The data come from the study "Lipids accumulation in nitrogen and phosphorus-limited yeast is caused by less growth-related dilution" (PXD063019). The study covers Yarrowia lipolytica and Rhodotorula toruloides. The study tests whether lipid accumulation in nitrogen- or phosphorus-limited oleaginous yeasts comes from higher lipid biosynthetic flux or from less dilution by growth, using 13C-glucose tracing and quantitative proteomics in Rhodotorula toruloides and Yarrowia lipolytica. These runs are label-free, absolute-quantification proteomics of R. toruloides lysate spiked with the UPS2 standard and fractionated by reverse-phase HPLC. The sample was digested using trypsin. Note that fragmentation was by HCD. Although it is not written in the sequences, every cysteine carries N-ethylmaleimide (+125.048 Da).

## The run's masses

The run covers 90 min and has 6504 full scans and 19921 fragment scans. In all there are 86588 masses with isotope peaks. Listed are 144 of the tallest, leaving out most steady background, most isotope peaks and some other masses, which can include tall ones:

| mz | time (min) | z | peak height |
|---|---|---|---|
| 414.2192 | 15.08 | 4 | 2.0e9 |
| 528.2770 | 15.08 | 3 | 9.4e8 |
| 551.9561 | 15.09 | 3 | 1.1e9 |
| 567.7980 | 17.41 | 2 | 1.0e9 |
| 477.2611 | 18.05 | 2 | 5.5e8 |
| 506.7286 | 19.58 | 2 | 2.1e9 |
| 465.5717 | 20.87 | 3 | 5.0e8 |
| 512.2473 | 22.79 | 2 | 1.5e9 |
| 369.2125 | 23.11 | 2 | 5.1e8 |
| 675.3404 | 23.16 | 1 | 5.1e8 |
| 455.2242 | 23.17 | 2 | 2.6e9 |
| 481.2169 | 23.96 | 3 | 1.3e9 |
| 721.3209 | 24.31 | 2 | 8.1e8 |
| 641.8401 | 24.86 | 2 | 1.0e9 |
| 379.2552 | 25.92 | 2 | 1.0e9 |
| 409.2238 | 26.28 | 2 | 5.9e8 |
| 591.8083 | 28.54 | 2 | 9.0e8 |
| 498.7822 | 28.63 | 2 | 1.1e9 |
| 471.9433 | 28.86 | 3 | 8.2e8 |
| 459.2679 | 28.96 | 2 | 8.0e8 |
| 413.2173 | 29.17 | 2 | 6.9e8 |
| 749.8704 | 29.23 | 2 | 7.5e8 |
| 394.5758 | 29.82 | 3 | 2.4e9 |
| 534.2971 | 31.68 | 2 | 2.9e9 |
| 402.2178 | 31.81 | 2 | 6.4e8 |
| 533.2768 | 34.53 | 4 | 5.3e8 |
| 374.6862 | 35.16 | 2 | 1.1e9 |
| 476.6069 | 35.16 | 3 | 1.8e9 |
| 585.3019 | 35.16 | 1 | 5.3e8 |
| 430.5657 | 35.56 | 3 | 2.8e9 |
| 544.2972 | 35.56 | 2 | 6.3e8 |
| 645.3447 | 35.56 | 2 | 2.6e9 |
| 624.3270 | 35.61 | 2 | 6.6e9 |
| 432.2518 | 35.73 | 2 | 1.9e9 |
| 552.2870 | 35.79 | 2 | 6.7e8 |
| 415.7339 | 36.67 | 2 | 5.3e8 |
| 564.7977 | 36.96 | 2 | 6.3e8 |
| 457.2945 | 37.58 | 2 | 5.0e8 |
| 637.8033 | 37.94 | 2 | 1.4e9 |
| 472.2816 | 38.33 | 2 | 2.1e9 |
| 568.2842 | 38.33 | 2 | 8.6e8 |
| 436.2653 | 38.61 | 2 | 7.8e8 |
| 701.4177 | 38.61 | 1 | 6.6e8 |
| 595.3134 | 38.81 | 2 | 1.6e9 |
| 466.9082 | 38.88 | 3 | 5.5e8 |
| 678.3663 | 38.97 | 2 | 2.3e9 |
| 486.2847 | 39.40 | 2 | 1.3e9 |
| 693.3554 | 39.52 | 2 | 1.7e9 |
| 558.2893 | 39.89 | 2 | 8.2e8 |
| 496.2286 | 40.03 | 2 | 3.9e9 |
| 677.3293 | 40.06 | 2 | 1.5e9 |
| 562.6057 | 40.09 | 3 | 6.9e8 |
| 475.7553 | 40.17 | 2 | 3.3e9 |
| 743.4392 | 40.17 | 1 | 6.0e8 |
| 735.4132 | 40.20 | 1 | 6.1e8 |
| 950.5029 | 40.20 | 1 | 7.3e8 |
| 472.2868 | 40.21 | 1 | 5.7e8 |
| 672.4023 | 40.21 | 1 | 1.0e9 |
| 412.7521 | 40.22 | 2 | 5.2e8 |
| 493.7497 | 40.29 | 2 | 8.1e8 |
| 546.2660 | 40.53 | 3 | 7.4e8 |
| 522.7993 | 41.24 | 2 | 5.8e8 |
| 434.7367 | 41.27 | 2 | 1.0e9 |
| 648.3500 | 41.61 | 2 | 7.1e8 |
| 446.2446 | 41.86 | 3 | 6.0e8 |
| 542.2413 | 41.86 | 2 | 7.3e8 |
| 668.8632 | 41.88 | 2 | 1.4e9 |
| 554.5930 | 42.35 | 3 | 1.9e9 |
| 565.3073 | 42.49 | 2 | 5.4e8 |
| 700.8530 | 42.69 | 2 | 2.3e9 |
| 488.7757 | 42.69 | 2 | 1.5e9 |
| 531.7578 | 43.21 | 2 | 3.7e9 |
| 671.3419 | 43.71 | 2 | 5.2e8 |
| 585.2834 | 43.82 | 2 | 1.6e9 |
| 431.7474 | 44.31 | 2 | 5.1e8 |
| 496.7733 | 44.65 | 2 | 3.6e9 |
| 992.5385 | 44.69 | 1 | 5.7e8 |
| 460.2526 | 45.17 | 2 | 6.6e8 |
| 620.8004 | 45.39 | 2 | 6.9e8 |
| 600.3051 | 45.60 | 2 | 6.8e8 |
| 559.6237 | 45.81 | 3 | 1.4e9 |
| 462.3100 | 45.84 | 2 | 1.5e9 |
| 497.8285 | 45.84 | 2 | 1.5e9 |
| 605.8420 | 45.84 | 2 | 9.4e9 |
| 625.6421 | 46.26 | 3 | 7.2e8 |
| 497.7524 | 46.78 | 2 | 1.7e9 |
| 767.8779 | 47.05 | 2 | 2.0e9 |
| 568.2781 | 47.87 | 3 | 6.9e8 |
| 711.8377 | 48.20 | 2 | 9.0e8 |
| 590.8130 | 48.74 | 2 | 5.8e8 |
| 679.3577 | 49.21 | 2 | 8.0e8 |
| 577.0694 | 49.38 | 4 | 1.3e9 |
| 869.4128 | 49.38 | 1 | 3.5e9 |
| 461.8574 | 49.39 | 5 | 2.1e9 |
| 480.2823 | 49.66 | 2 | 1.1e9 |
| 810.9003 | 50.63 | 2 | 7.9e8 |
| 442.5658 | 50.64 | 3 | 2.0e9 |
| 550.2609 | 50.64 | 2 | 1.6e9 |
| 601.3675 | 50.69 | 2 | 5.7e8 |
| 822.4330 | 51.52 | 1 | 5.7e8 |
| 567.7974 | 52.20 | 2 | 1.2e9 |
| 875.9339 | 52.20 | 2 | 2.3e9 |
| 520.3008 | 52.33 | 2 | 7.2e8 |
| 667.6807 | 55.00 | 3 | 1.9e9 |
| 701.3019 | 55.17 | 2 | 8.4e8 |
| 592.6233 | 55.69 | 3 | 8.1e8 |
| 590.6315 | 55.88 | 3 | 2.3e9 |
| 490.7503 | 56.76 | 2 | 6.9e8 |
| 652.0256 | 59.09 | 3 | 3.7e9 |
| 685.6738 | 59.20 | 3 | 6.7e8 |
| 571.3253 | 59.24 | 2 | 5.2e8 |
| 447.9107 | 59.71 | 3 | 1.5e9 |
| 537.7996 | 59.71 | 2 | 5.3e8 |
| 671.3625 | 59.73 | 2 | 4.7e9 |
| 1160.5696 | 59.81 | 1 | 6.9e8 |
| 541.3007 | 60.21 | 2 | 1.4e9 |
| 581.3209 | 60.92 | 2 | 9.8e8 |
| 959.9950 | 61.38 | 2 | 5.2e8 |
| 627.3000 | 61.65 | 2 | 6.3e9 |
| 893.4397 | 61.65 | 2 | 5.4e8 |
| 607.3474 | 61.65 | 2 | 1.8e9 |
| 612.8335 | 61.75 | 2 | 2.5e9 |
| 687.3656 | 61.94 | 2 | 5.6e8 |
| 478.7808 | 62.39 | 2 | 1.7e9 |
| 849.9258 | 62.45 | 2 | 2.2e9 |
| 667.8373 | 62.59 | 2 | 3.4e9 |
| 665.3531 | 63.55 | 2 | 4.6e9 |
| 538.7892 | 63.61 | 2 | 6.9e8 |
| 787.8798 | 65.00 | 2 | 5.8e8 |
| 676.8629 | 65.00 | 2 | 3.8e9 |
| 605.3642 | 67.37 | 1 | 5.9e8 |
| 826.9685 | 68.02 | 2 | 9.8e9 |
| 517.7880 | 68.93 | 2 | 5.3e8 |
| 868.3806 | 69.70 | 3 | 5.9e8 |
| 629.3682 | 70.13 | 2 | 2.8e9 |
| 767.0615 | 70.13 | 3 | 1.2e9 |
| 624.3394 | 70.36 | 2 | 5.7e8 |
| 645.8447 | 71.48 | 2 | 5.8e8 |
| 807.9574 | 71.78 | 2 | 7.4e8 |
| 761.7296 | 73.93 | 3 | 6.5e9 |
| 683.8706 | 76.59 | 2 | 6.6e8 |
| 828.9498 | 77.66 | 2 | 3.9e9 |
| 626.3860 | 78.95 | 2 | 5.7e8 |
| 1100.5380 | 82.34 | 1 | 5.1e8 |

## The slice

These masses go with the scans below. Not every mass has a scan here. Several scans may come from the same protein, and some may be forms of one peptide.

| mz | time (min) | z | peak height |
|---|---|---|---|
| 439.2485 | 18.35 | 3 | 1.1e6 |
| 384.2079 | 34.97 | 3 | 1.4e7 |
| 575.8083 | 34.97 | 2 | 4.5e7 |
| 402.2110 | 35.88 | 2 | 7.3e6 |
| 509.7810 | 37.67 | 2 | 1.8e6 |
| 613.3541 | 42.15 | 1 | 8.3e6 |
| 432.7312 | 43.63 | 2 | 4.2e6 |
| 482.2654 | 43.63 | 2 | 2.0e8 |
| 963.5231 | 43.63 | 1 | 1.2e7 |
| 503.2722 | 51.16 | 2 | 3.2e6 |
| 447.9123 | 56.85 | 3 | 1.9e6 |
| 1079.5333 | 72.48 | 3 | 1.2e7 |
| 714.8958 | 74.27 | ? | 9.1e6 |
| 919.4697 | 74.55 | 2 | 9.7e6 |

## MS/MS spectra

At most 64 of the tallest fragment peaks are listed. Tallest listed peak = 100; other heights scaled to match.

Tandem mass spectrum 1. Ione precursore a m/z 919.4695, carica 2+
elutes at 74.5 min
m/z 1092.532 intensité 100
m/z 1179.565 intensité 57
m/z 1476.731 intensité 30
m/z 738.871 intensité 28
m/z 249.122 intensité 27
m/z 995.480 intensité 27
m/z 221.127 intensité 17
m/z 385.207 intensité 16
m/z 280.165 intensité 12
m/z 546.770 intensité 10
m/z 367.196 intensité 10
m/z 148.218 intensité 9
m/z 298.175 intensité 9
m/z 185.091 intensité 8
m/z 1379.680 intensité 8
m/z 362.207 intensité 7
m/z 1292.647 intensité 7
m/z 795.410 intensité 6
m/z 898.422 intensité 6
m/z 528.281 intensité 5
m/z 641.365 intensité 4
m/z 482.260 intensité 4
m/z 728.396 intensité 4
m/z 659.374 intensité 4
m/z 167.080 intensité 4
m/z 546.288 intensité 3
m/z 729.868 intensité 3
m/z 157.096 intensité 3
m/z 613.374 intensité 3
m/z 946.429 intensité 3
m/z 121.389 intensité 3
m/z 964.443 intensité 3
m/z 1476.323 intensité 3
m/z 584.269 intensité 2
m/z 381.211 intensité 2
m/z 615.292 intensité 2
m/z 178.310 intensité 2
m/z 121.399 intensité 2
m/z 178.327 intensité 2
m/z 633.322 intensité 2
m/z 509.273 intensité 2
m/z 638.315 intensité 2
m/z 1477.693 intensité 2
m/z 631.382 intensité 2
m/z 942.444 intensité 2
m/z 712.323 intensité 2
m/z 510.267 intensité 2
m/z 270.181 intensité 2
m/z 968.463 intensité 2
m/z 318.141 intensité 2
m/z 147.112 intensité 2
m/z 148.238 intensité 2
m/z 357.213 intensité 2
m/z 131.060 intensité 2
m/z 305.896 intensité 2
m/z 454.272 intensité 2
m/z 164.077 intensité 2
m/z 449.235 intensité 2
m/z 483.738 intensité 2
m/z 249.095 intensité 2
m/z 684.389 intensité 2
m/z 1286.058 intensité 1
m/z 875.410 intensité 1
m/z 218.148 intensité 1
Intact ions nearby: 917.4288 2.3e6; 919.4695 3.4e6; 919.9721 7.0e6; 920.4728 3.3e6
Interpretation: TFLPSISPPPYEQYAK [99%]
From: RHTO0S01e13366g1_1 (RHTO0S_01e13366g, A0A061AEW6)
What each peak is: 1092.532 y9, 1179.565 y10, 1476.731 y13, 738.871 y13 2+, 249.122 b2, 995.480 y8, 221.127 a2, 385.207 int PSIS, 280.165 int LPS-H2O, 546.770 y9 2+, 298.175 int LPS, 185.091 int PS, 1379.680 y12, 362.207 b3, 1292.647 y11, 795.410 y14 2+, 898.422 y7, 528.281 b5-H2O, 641.365 b6-H2O, 482.260 int PSISP, 728.396 b7-H2O, 659.374 b6, 167.080 int PS-H2O, 546.288 b5, 729.868 y13-H2O 2+, 157.096 int PS-CO, 584.269 int PPPYE, 381.211 y3, 509.273 y4, 638.315 y5, 631.382 a6, 712.323 int PPPYEQ, 147.112 y1, 218.148 y2

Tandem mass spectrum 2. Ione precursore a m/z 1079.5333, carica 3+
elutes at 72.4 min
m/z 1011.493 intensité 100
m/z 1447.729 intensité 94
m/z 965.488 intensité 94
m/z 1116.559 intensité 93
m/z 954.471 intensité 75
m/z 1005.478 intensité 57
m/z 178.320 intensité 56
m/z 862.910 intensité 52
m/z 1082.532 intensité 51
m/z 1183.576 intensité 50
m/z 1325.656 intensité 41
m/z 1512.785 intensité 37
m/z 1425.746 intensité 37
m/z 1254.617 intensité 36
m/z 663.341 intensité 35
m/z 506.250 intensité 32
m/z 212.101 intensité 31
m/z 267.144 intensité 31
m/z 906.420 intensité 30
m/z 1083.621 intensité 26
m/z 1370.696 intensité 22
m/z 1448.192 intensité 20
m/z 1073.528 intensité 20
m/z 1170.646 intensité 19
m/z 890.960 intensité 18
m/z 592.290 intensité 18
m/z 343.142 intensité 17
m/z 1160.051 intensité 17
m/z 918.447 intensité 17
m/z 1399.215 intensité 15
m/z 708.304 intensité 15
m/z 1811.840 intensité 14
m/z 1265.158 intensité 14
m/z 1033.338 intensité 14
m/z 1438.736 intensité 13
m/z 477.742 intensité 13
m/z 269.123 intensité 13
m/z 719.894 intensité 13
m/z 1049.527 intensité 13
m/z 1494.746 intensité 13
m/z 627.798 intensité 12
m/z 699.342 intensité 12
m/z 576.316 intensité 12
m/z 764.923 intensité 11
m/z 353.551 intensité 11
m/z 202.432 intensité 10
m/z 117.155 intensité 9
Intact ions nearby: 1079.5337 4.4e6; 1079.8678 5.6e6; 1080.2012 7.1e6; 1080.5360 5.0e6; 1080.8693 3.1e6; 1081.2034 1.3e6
Interpretation: GGPMPGPGGPLSPPLISPNGMAATAGPASSTQHAR [90%]
From: Uncharacterized protein (FGENESH: predicted gene_3.182, A0A0K3CBF9)
What each peak is: 1011.493 y10, 1447.729 y31 2+, 1116.559 y23 2+, 954.471 y9, 1005.478 b12, 862.910 y18 2+, 1082.532 y11, 1183.576 y12, 1325.656 y14, 1512.785 b17, 1425.746 b16, 1254.617 y13, 506.250 y10 2+, 212.101 b3, 906.420 y19 2+, 1370.696 y29 2+, 1073.528 precursor-H2O 3+, 592.290 y12 2+, 343.142 b4, 918.447 b11, 1399.215 y30 2+, 708.304 b9, 1811.840 y19, 1265.158 y26 2+, 1438.736 y31-H2O 2+, 477.742 y9 2+, 269.123 int PNG, 699.342 y6

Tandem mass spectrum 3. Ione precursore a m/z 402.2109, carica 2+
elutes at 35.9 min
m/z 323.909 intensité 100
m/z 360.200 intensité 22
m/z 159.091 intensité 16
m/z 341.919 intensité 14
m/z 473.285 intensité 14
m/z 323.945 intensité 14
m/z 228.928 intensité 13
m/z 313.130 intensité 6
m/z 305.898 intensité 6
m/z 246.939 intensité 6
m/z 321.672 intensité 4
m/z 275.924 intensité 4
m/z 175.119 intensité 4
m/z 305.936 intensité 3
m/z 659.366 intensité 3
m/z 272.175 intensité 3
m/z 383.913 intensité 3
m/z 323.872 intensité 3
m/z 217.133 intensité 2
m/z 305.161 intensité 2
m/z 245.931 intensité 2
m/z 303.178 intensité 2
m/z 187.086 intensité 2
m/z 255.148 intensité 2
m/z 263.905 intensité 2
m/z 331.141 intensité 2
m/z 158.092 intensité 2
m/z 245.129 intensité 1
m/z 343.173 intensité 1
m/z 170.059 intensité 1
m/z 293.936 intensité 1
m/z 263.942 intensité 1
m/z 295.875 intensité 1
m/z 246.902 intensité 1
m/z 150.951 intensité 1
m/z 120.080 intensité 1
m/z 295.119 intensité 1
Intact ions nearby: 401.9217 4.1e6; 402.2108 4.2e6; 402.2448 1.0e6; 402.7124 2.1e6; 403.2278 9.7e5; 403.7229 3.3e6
Interpretation: GSWLGGAR [95%]
From: GTPase (FGENESH: predicted gene_2.160, A0A0K3C9D0)
What each peak is: 360.200 y4, 159.091 W immonium, 473.285 y5, 313.130 b3-H2O, 321.672 y6-NH3 2+, 175.119 y1, 659.366 y6, 303.178 y3, 331.141 b3, 158.092 y1-NH3, 343.173 y4-NH3

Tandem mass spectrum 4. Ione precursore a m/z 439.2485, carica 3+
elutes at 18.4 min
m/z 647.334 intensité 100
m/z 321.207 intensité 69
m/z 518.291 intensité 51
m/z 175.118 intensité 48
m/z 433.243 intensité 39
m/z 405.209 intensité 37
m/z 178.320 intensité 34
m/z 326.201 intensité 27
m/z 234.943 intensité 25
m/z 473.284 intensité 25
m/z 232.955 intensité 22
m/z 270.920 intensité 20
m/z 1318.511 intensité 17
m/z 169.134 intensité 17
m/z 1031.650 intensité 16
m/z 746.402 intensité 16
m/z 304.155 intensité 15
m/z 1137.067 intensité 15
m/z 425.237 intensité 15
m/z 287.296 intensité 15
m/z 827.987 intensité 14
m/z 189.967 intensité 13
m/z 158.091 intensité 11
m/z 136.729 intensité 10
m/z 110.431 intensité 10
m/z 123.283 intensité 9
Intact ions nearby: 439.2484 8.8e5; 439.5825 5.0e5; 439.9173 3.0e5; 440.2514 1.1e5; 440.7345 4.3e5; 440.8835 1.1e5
Interpretation: STRKPVELTER [98%]
From: Coatomer subunit gamma (FGENESH: predicted gene_5.326, A0A0K3CEE4)
What each peak is: 647.334 y5, 518.291 y4, 175.118 y1, 433.243 precursor-H2O 3+, 405.209 y3, 326.201 b6-H2O 2+, 473.284 b4, 746.402 y6, 158.091 y1-NH3

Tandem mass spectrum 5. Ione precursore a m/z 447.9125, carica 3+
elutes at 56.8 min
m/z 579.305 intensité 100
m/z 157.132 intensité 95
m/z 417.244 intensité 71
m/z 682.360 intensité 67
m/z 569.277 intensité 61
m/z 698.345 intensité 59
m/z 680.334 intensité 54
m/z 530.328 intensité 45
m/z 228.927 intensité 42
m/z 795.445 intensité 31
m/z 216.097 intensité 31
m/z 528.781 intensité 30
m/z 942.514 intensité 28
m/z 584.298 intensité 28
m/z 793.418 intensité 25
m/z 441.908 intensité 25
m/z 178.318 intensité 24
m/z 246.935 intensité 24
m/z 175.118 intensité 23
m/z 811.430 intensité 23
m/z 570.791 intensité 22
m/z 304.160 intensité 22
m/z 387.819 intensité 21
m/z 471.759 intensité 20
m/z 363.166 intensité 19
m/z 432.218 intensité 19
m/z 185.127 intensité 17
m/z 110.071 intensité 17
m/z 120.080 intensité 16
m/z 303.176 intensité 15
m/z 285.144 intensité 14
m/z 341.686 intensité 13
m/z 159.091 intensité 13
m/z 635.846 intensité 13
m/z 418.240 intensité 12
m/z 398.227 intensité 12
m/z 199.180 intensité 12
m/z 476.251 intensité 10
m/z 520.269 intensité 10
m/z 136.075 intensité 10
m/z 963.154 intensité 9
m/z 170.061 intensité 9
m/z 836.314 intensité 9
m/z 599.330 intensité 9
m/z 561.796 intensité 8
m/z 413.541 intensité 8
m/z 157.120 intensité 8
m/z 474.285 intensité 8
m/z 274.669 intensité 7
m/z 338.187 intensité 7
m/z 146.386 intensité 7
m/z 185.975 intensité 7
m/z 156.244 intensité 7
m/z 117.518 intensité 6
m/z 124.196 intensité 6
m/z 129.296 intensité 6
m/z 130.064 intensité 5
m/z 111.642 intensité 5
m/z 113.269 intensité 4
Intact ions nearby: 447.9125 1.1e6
Interpretation: ALTNFLLHEQR [99%]
From: BY PROTMAP: gi|342320602|gb|EGU12541.1| Proteophosphoglycan 5 [Rhodotorula glutinis ATCC 204091] (FGENESH: predicted gene_1.31, A0A0K3C6S8)
What each peak is: 579.305 y9 2+, 157.132 a2, 682.360 y5, 569.277 y4, 795.445 y6, 216.097 int TN, 528.781 y8 2+, 942.514 y7, 441.908 precursor-H2O 3+, 175.118 y1, 570.791 y9-NH3 2+, 471.759 y7 2+, 363.166 int TNF, 432.218 y3, 185.127 b2, 110.071 H immonium, 120.080 F immonium, 303.176 y2, 285.144 y4 2+, 341.686 y5 2+, 635.846 y10 2+, 398.227 y6 2+, 476.251 int LTNF, 520.269 y8-NH3 2+

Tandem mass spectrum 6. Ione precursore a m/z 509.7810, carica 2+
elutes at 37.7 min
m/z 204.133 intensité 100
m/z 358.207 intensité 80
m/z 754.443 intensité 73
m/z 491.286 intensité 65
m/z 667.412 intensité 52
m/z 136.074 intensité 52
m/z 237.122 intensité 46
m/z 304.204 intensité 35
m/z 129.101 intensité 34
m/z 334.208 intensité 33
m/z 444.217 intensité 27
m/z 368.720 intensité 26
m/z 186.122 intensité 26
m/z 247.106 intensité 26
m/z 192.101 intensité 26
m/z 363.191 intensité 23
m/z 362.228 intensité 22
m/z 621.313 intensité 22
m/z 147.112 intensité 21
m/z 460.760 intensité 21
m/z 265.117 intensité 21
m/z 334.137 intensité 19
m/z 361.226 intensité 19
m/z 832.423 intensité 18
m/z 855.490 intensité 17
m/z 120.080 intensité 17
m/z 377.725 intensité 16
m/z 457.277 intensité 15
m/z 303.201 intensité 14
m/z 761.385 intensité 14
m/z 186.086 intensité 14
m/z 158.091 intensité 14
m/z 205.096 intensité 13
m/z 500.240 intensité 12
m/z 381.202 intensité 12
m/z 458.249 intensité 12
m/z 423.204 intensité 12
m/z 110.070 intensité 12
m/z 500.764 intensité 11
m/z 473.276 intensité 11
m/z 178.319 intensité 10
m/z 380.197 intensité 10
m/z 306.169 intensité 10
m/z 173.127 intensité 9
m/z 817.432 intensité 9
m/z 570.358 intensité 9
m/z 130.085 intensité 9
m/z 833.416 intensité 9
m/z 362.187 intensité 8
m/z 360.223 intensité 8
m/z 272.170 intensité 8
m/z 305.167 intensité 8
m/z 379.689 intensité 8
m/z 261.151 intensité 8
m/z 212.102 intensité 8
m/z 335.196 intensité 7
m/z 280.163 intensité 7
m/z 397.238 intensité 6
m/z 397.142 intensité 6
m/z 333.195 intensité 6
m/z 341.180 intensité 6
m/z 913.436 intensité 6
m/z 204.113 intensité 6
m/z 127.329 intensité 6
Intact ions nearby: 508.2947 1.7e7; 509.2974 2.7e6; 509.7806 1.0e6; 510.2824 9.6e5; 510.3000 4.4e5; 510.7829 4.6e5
Interpretation: YTSPLVPNK [99%]
From: Uncharacterized protein (FGENESH: predicted gene_3.182, A0A0K3CBF9)
What each peak is: 358.207 y3, 754.443 y7, 667.412 y6, 136.074 Y immonium, 237.122 a2, 129.101 y1-H2O, 334.208 y6 2+, 368.720 y7-H2O 2+, 247.106 b2-H2O, 147.112 y1, 265.117 b2, 334.137 b3-H2O, 855.490 y8, 377.725 y7 2+, 457.277 y4, 570.358 y5, 130.085 y1-NH3, 261.151 y2, 212.102 int PN, 341.180 y3-NH3

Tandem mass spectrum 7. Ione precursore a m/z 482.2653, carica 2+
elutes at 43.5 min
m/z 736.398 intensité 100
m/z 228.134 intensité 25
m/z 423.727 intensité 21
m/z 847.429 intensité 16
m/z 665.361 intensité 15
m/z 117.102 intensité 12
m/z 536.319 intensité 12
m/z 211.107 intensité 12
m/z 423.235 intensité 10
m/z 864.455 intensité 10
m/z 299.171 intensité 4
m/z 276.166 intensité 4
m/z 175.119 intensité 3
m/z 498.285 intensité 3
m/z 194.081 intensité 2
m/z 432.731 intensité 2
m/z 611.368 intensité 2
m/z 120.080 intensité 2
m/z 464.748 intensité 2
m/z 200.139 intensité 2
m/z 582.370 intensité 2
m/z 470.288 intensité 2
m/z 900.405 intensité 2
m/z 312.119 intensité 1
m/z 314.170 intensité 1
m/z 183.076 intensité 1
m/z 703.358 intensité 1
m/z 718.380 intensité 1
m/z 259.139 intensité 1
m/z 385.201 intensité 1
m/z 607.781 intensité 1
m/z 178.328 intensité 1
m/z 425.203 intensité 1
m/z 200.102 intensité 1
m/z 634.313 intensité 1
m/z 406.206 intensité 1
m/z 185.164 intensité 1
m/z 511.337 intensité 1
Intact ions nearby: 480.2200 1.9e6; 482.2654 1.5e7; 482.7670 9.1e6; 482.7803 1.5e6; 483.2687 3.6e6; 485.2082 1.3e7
Interpretation: VQAELFTR [99%]
From: BY PROTMAP: gi|472587548|gb|EMS25044.1| protein of GFA family [Rhodosporidium toruloides NP11] gi|647398596|emb|CDR42637.1| RHTO0S07e02432g1_1 [Rhodosporidium toruloides] (FGENESH: predicted gene_7.46, A0A0K3CH05)
What each peak is: 736.398 y6, 228.134 b2, 423.727 y7-H2O 2+, 847.429 y7-NH3, 665.361 y5, 536.319 y4, 211.107 b2-NH3, 423.235 y3, 864.455 y7, 299.171 b3, 276.166 y2, 175.119 y1, 432.731 y7 2+, 120.080 F immonium, 200.139 a2, 314.170 int AEL, 718.380 y6-H2O, 259.139 y2-NH3, 200.102 int QA, 406.206 y3-NH3

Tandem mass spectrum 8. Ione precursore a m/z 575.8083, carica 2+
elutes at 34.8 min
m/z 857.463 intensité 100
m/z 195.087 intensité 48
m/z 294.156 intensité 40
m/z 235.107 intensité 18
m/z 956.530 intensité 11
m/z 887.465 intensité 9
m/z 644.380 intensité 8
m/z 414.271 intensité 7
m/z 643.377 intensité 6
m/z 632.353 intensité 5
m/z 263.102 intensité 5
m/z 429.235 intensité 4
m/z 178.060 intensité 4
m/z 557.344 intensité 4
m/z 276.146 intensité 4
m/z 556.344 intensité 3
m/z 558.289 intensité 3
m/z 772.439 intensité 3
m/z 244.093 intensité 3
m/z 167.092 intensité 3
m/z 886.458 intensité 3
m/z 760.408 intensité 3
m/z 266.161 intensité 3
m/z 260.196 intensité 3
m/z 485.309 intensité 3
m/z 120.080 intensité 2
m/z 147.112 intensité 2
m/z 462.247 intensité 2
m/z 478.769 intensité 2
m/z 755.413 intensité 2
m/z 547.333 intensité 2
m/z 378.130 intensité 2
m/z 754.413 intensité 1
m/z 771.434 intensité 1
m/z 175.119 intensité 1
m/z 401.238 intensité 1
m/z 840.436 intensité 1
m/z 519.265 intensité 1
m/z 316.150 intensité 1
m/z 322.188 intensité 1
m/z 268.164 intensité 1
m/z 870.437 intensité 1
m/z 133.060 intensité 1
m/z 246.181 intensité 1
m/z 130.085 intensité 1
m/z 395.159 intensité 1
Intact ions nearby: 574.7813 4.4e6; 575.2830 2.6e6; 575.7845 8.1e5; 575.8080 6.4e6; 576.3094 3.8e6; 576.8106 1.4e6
Interpretation: GHVPGAPGGFVR [90%]
From: Large ribosomal subunit protein uL3m (FGENESH: predicted gene_7.26, A0A0K3CGX9)
What each peak is: 857.463 y9, 195.087 b2, 294.156 b3, 956.530 y10, 632.353 y6, 429.235 y9 2+, 276.146 b3-H2O, 167.092 a2, 760.408 y8, 266.161 a3, 120.080 F immonium, 478.769 y10 2+, 175.119 y1, 840.436 y9-NH3, 519.265 b6

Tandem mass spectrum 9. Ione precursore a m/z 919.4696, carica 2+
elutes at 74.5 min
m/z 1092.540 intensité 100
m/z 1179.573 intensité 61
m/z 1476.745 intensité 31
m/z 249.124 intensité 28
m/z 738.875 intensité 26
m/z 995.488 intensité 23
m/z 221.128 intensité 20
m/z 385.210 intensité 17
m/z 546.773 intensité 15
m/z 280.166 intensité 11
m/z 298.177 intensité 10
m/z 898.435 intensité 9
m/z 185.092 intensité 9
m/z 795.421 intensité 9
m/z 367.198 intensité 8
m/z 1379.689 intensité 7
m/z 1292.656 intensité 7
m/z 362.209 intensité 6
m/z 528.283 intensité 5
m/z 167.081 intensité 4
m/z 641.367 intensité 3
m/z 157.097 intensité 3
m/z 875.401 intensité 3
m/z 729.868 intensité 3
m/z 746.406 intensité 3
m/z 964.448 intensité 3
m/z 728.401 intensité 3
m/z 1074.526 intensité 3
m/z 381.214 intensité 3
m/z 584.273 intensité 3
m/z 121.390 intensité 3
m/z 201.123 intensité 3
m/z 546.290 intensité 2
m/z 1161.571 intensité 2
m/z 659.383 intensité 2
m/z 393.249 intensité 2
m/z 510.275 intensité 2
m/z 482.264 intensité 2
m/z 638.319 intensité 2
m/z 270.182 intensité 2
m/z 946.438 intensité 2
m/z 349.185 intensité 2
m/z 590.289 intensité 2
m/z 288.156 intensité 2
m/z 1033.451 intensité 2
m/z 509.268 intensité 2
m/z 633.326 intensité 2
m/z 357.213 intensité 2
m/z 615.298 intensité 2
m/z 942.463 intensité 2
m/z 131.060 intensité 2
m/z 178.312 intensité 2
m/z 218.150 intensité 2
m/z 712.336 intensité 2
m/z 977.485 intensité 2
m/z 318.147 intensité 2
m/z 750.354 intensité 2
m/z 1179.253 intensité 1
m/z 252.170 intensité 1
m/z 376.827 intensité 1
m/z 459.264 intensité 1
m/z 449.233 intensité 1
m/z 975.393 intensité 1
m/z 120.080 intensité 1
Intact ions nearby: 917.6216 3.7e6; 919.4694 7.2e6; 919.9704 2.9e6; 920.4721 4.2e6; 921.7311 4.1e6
Same precursor as scan 1 and at about the same time. Shared peaks include scan 1's y9, y9 2+, y10, y11, y12, y13, y13 2+ and y14 2+.
Interpretation: TFLPSISPPPYEQYAK [99%]
From: RHTO0S01e13366g1_1 (RHTO0S_01e13366g, A0A061AEW6)
What each peak is: 1092.540 y9, 1179.573 y10, 1476.745 y13, 249.124 b2, 738.875 y13 2+, 995.488 y8, 221.128 a2, 385.210 int PSIS, 546.773 y9 2+, 280.166 int LPS-H2O, 298.177 int LPS, 898.435 y7, 185.092 int PS, 795.421 y14 2+, 1379.689 y12, 1292.656 y11, 362.209 b3, 528.283 b5-H2O, 167.081 int PS-H2O, 641.367 b6-H2O, 157.097 int PS-CO, 729.868 y13-H2O 2+, 746.406 b7, 728.401 b7-H2O, 1074.526 y9-H2O, 381.214 y3, 584.273 int PPPYE, 201.123 y2-NH3, 546.290 b5, 1161.571 y10-H2O, 659.383 b6, 482.264 int PSISP, 638.319 y5, 590.289 y10 2+, 288.156 int SIS, 509.268 y4, 218.150 y2, 712.336 int PPPYEQ, 977.485 y8-H2O, 459.264 b4, 120.080 F immonium

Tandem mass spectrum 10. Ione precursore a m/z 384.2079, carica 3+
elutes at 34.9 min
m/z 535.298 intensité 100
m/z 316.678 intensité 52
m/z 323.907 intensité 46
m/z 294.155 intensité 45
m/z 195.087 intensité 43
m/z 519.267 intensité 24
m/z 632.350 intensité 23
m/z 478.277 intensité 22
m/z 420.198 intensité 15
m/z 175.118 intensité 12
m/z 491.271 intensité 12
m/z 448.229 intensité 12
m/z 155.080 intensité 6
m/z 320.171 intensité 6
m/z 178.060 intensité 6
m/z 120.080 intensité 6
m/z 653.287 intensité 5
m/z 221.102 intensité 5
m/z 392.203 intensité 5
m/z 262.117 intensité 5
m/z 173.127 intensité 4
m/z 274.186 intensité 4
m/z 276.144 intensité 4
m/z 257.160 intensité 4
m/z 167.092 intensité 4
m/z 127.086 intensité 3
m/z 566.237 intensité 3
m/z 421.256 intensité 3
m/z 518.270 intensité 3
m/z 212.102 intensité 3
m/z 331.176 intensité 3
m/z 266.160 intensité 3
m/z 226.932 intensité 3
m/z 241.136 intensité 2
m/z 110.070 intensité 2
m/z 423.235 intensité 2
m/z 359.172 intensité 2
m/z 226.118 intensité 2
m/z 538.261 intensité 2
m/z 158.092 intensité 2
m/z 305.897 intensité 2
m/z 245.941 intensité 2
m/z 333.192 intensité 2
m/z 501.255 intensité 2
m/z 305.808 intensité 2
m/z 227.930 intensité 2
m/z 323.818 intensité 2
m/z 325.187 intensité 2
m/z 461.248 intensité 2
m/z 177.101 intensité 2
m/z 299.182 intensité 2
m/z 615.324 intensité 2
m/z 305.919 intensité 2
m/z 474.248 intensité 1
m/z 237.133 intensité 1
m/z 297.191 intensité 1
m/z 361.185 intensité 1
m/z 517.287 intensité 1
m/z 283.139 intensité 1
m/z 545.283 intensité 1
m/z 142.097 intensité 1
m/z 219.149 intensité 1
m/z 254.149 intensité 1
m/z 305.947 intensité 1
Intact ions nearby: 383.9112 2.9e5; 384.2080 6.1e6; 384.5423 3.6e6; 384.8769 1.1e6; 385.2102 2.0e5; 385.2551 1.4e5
The same neutral mass as scan 8, at another charge and at about the same time. The peaks in common include that scan's b2, b3, b6, y1 and y6.
Interpretation: GHVPGAPGGFVR [99%]
From: Large ribosomal subunit protein uL3m (FGENESH: predicted gene_7.26, A0A0K3CGX9)
What each peak is: 535.298 y5, 316.678 y6 2+, 294.155 b3, 195.087 b2, 519.267 b6, 632.350 y6, 478.277 y4, 175.118 y1, 491.271 a6, 448.229 b5, 155.080 int PG, 120.080 F immonium, 262.117 int GGF, 274.186 y2, 276.144 b3-H2O, 257.160 y2-NH3, 167.092 a2, 127.086 int PG-CO, 421.256 y3, 518.270 y5-NH3, 212.102 int PGG, 266.160 a3, 110.070 H immonium, 359.172 int PGGF, 226.118 int PGA, 158.092 y1-NH3, 501.255 b6-H2O, 325.187 int VPGA, 461.248 y4-NH3, 615.324 y6-NH3, 237.133 int HV, 361.185 int GGFV, 283.139 int GAPG, 254.149 int VPG

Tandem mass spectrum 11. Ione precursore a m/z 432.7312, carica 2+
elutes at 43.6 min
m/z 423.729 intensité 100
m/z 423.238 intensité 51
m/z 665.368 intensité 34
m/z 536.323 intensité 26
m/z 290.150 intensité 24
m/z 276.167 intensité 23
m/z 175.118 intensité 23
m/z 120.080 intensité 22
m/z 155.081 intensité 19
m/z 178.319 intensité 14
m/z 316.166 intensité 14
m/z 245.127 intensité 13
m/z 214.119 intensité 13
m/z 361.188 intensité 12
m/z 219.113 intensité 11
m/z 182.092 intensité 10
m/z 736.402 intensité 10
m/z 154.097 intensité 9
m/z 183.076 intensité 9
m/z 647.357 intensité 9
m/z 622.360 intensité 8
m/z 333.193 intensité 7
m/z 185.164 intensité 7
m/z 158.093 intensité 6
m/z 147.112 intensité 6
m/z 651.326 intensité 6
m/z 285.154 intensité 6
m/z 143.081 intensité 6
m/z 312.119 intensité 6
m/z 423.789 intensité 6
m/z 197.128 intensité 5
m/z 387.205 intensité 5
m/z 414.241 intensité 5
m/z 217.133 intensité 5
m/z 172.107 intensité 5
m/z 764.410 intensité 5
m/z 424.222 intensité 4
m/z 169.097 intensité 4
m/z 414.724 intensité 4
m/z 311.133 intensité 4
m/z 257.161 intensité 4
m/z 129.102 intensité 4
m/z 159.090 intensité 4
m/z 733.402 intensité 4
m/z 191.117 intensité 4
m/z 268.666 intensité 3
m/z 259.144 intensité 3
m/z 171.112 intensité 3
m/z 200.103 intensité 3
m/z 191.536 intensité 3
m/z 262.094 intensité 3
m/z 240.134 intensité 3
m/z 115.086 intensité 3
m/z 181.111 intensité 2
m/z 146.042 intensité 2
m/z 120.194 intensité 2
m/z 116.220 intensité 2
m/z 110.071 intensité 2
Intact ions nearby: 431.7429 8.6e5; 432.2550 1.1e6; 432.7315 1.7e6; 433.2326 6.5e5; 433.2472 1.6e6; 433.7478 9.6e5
Interpretation: QAELFTR [50%]; QAEIFTR [50%]
The sequence fits with Ile and with Leu.
From: BY PROTMAP: gi|472587548|gb|EMS25044.1| protein of GFA family [Rhodosporidium toruloides NP11] gi|647398596|emb|CDR42637.1| RHTO0S07e02432g1_1 [Rhodosporidium toruloides] (FGENESH: predicted gene_7.46, A0A0K3CH05)
What each peak is, taking the likeliest candidate: 423.729 precursor-H2O 2+, 423.238 y3, 665.368 y5, 536.323 y4, 276.167 y2, 175.118 y1, 120.080 F immonium, 182.092 b2-H2O, 736.402 y6, 183.076 b2-NH3, 647.357 y5-H2O, 333.193 y5 2+, 158.093 y1-NH3, 312.119 b3-NH3, 172.107 a2, 424.222 precursor-NH3 2+, 311.133 b3-H2O, 268.666 y4 2+, 259.144 y2-NH3, 200.103 b2

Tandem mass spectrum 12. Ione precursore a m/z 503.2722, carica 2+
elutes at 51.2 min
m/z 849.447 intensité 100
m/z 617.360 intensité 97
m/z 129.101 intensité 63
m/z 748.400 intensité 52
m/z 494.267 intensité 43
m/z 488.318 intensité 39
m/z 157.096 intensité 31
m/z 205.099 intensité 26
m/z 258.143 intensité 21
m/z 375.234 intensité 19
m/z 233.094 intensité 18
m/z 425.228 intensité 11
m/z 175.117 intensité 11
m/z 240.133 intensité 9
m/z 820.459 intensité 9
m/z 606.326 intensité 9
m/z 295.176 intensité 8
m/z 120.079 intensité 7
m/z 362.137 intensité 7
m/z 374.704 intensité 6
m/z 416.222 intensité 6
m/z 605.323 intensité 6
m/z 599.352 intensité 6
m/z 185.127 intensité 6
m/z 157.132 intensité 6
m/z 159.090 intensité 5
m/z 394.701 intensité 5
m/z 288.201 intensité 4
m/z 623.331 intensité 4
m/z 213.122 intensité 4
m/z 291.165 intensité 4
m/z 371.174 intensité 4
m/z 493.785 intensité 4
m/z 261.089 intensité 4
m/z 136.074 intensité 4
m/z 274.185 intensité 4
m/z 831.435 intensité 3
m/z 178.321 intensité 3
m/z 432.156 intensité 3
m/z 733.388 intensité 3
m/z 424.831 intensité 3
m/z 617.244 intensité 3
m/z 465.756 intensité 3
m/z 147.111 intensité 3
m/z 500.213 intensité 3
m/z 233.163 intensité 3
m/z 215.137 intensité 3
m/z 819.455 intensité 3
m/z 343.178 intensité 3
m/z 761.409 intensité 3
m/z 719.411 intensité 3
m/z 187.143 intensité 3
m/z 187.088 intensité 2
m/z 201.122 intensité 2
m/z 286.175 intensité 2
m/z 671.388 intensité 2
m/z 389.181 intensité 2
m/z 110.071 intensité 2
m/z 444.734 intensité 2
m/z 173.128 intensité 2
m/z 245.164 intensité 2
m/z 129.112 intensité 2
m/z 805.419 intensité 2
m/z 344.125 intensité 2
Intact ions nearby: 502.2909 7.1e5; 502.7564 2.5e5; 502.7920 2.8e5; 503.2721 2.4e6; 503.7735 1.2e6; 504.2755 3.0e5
Interpretation: GVTMELTVR [99%]
From: Coatomer subunit gamma (FGENESH: predicted gene_5.326, A0A0K3CEE4)
What each peak is: 849.447 y7, 617.360 y5, 129.101 a2, 748.400 y6, 494.267 precursor-H2O 2+, 488.318 y4, 157.096 b2, 205.099 int TM-CO, 258.143 b3, 375.234 y3, 233.094 int TM, 425.228 y7 2+, 175.117 y1, 240.133 b3-H2O, 362.137 int TME, 374.704 y6 2+, 416.222 y7-H2O 2+, 599.352 y5-H2O, 371.174 b4-H2O, 261.089 int ME, 274.185 y2, 831.435 b8, 465.756 y8-H2O 2+, 500.213 b5-H2O, 215.137 int LT, 187.143 int LT-CO, 201.122 int VT, 389.181 b4, 173.128 int VT-CO, 129.112 R immonium, 344.125 int TME-H2O

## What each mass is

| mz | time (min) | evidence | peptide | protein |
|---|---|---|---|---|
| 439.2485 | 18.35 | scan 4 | STRKPVELTER | Coatomer subunit gamma (A0A0K3CEE4) |
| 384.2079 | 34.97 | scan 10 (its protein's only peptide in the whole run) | GHVPGAPGGFVR | Large ribosomal subunit protein uL3m (A0A0K3CGX9) (rests on one peptide) |
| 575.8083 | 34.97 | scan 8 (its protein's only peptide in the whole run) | GHVPGAPGGFVR | Large ribosomal subunit protein uL3m (A0A0K3CGX9) (rests on one peptide) |
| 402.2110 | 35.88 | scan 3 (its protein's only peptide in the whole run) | GSWLGGAR | GTPase (A0A0K3C9D0) (rests on one peptide) |
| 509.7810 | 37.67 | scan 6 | YTSPLVPNK | Uncharacterized protein (A0A0K3CBF9) |
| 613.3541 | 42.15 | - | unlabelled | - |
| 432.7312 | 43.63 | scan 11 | QAELFTR (I or L uncertain) | BY PROTMAP: gi|472587548|gb|EMS25044.1| protein of GFA family [Rhodosporidium toruloides NP11] gi|647398596|emb|CDR42637.1| RHTO0S07e02432g1_1 [Rhodosporidium toruloides] (A0A0K3CH05) |
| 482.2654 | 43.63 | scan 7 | VQAELFTR | BY PROTMAP: gi|472587548|gb|EMS25044.1| protein of GFA family [Rhodosporidium toruloides NP11] gi|647398596|emb|CDR42637.1| RHTO0S07e02432g1_1 [Rhodosporidium toruloides] (A0A0K3CH05) |
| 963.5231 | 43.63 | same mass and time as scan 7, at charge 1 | VQAELFTR | BY PROTMAP: gi|472587548|gb|EMS25044.1| protein of GFA family [Rhodosporidium toruloides NP11] gi|647398596|emb|CDR42637.1| RHTO0S07e02432g1_1 [Rhodosporidium toruloides] (A0A0K3CH05) |
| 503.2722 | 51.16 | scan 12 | GVTMELTVR | Coatomer subunit gamma (A0A0K3CEE4) |
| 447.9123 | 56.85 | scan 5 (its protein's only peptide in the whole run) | ALTNFLLHEQR | BY PROTMAP: gi|342320602|gb|EGU12541.1| Proteophosphoglycan 5 [Rhodotorula glutinis ATCC 204091] (A0A0K3C6S8) (rests on one peptide) |
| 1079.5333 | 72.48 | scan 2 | GGPMPGPGGPLSPPLISPNGMAATAGPASSTQHAR | Uncharacterized protein (A0A0K3CBF9) |
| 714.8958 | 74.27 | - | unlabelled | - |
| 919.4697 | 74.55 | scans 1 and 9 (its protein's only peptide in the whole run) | TFLPSISPPPYEQYAK | RHTO0S01e13366g1_1 (A0A061AEW6) (rests on one peptide) |

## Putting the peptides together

- Scans 2 and 6: 2 peptides of Uncharacterized protein (FGENESH: predicted gene_3.182, A0A0K3CBF9). These scans cover residues 28-36 and 672-706 of its 819 residues.
- Scans 4 and 12: 2 peptides of Coatomer subunit gamma (FGENESH: predicted gene_5.326, A0A0K3CEE4). These scans cover residues 666-676 and 887-895 of its 910 residues.
- Scans 7 and 11: 2 peptides of BY PROTMAP: gi|472587548|gb|EMS25044.1| protein of GFA family [Rhodosporidium toruloides NP11] gi|647398596|emb|CDR42637.1| RHTO0S07e02432g1_1 [Rhodosporidium toruloides] (FGENESH: predicted gene_7.46, A0A0K3CH05). These scans cover residues 112-119 of its 138 residues.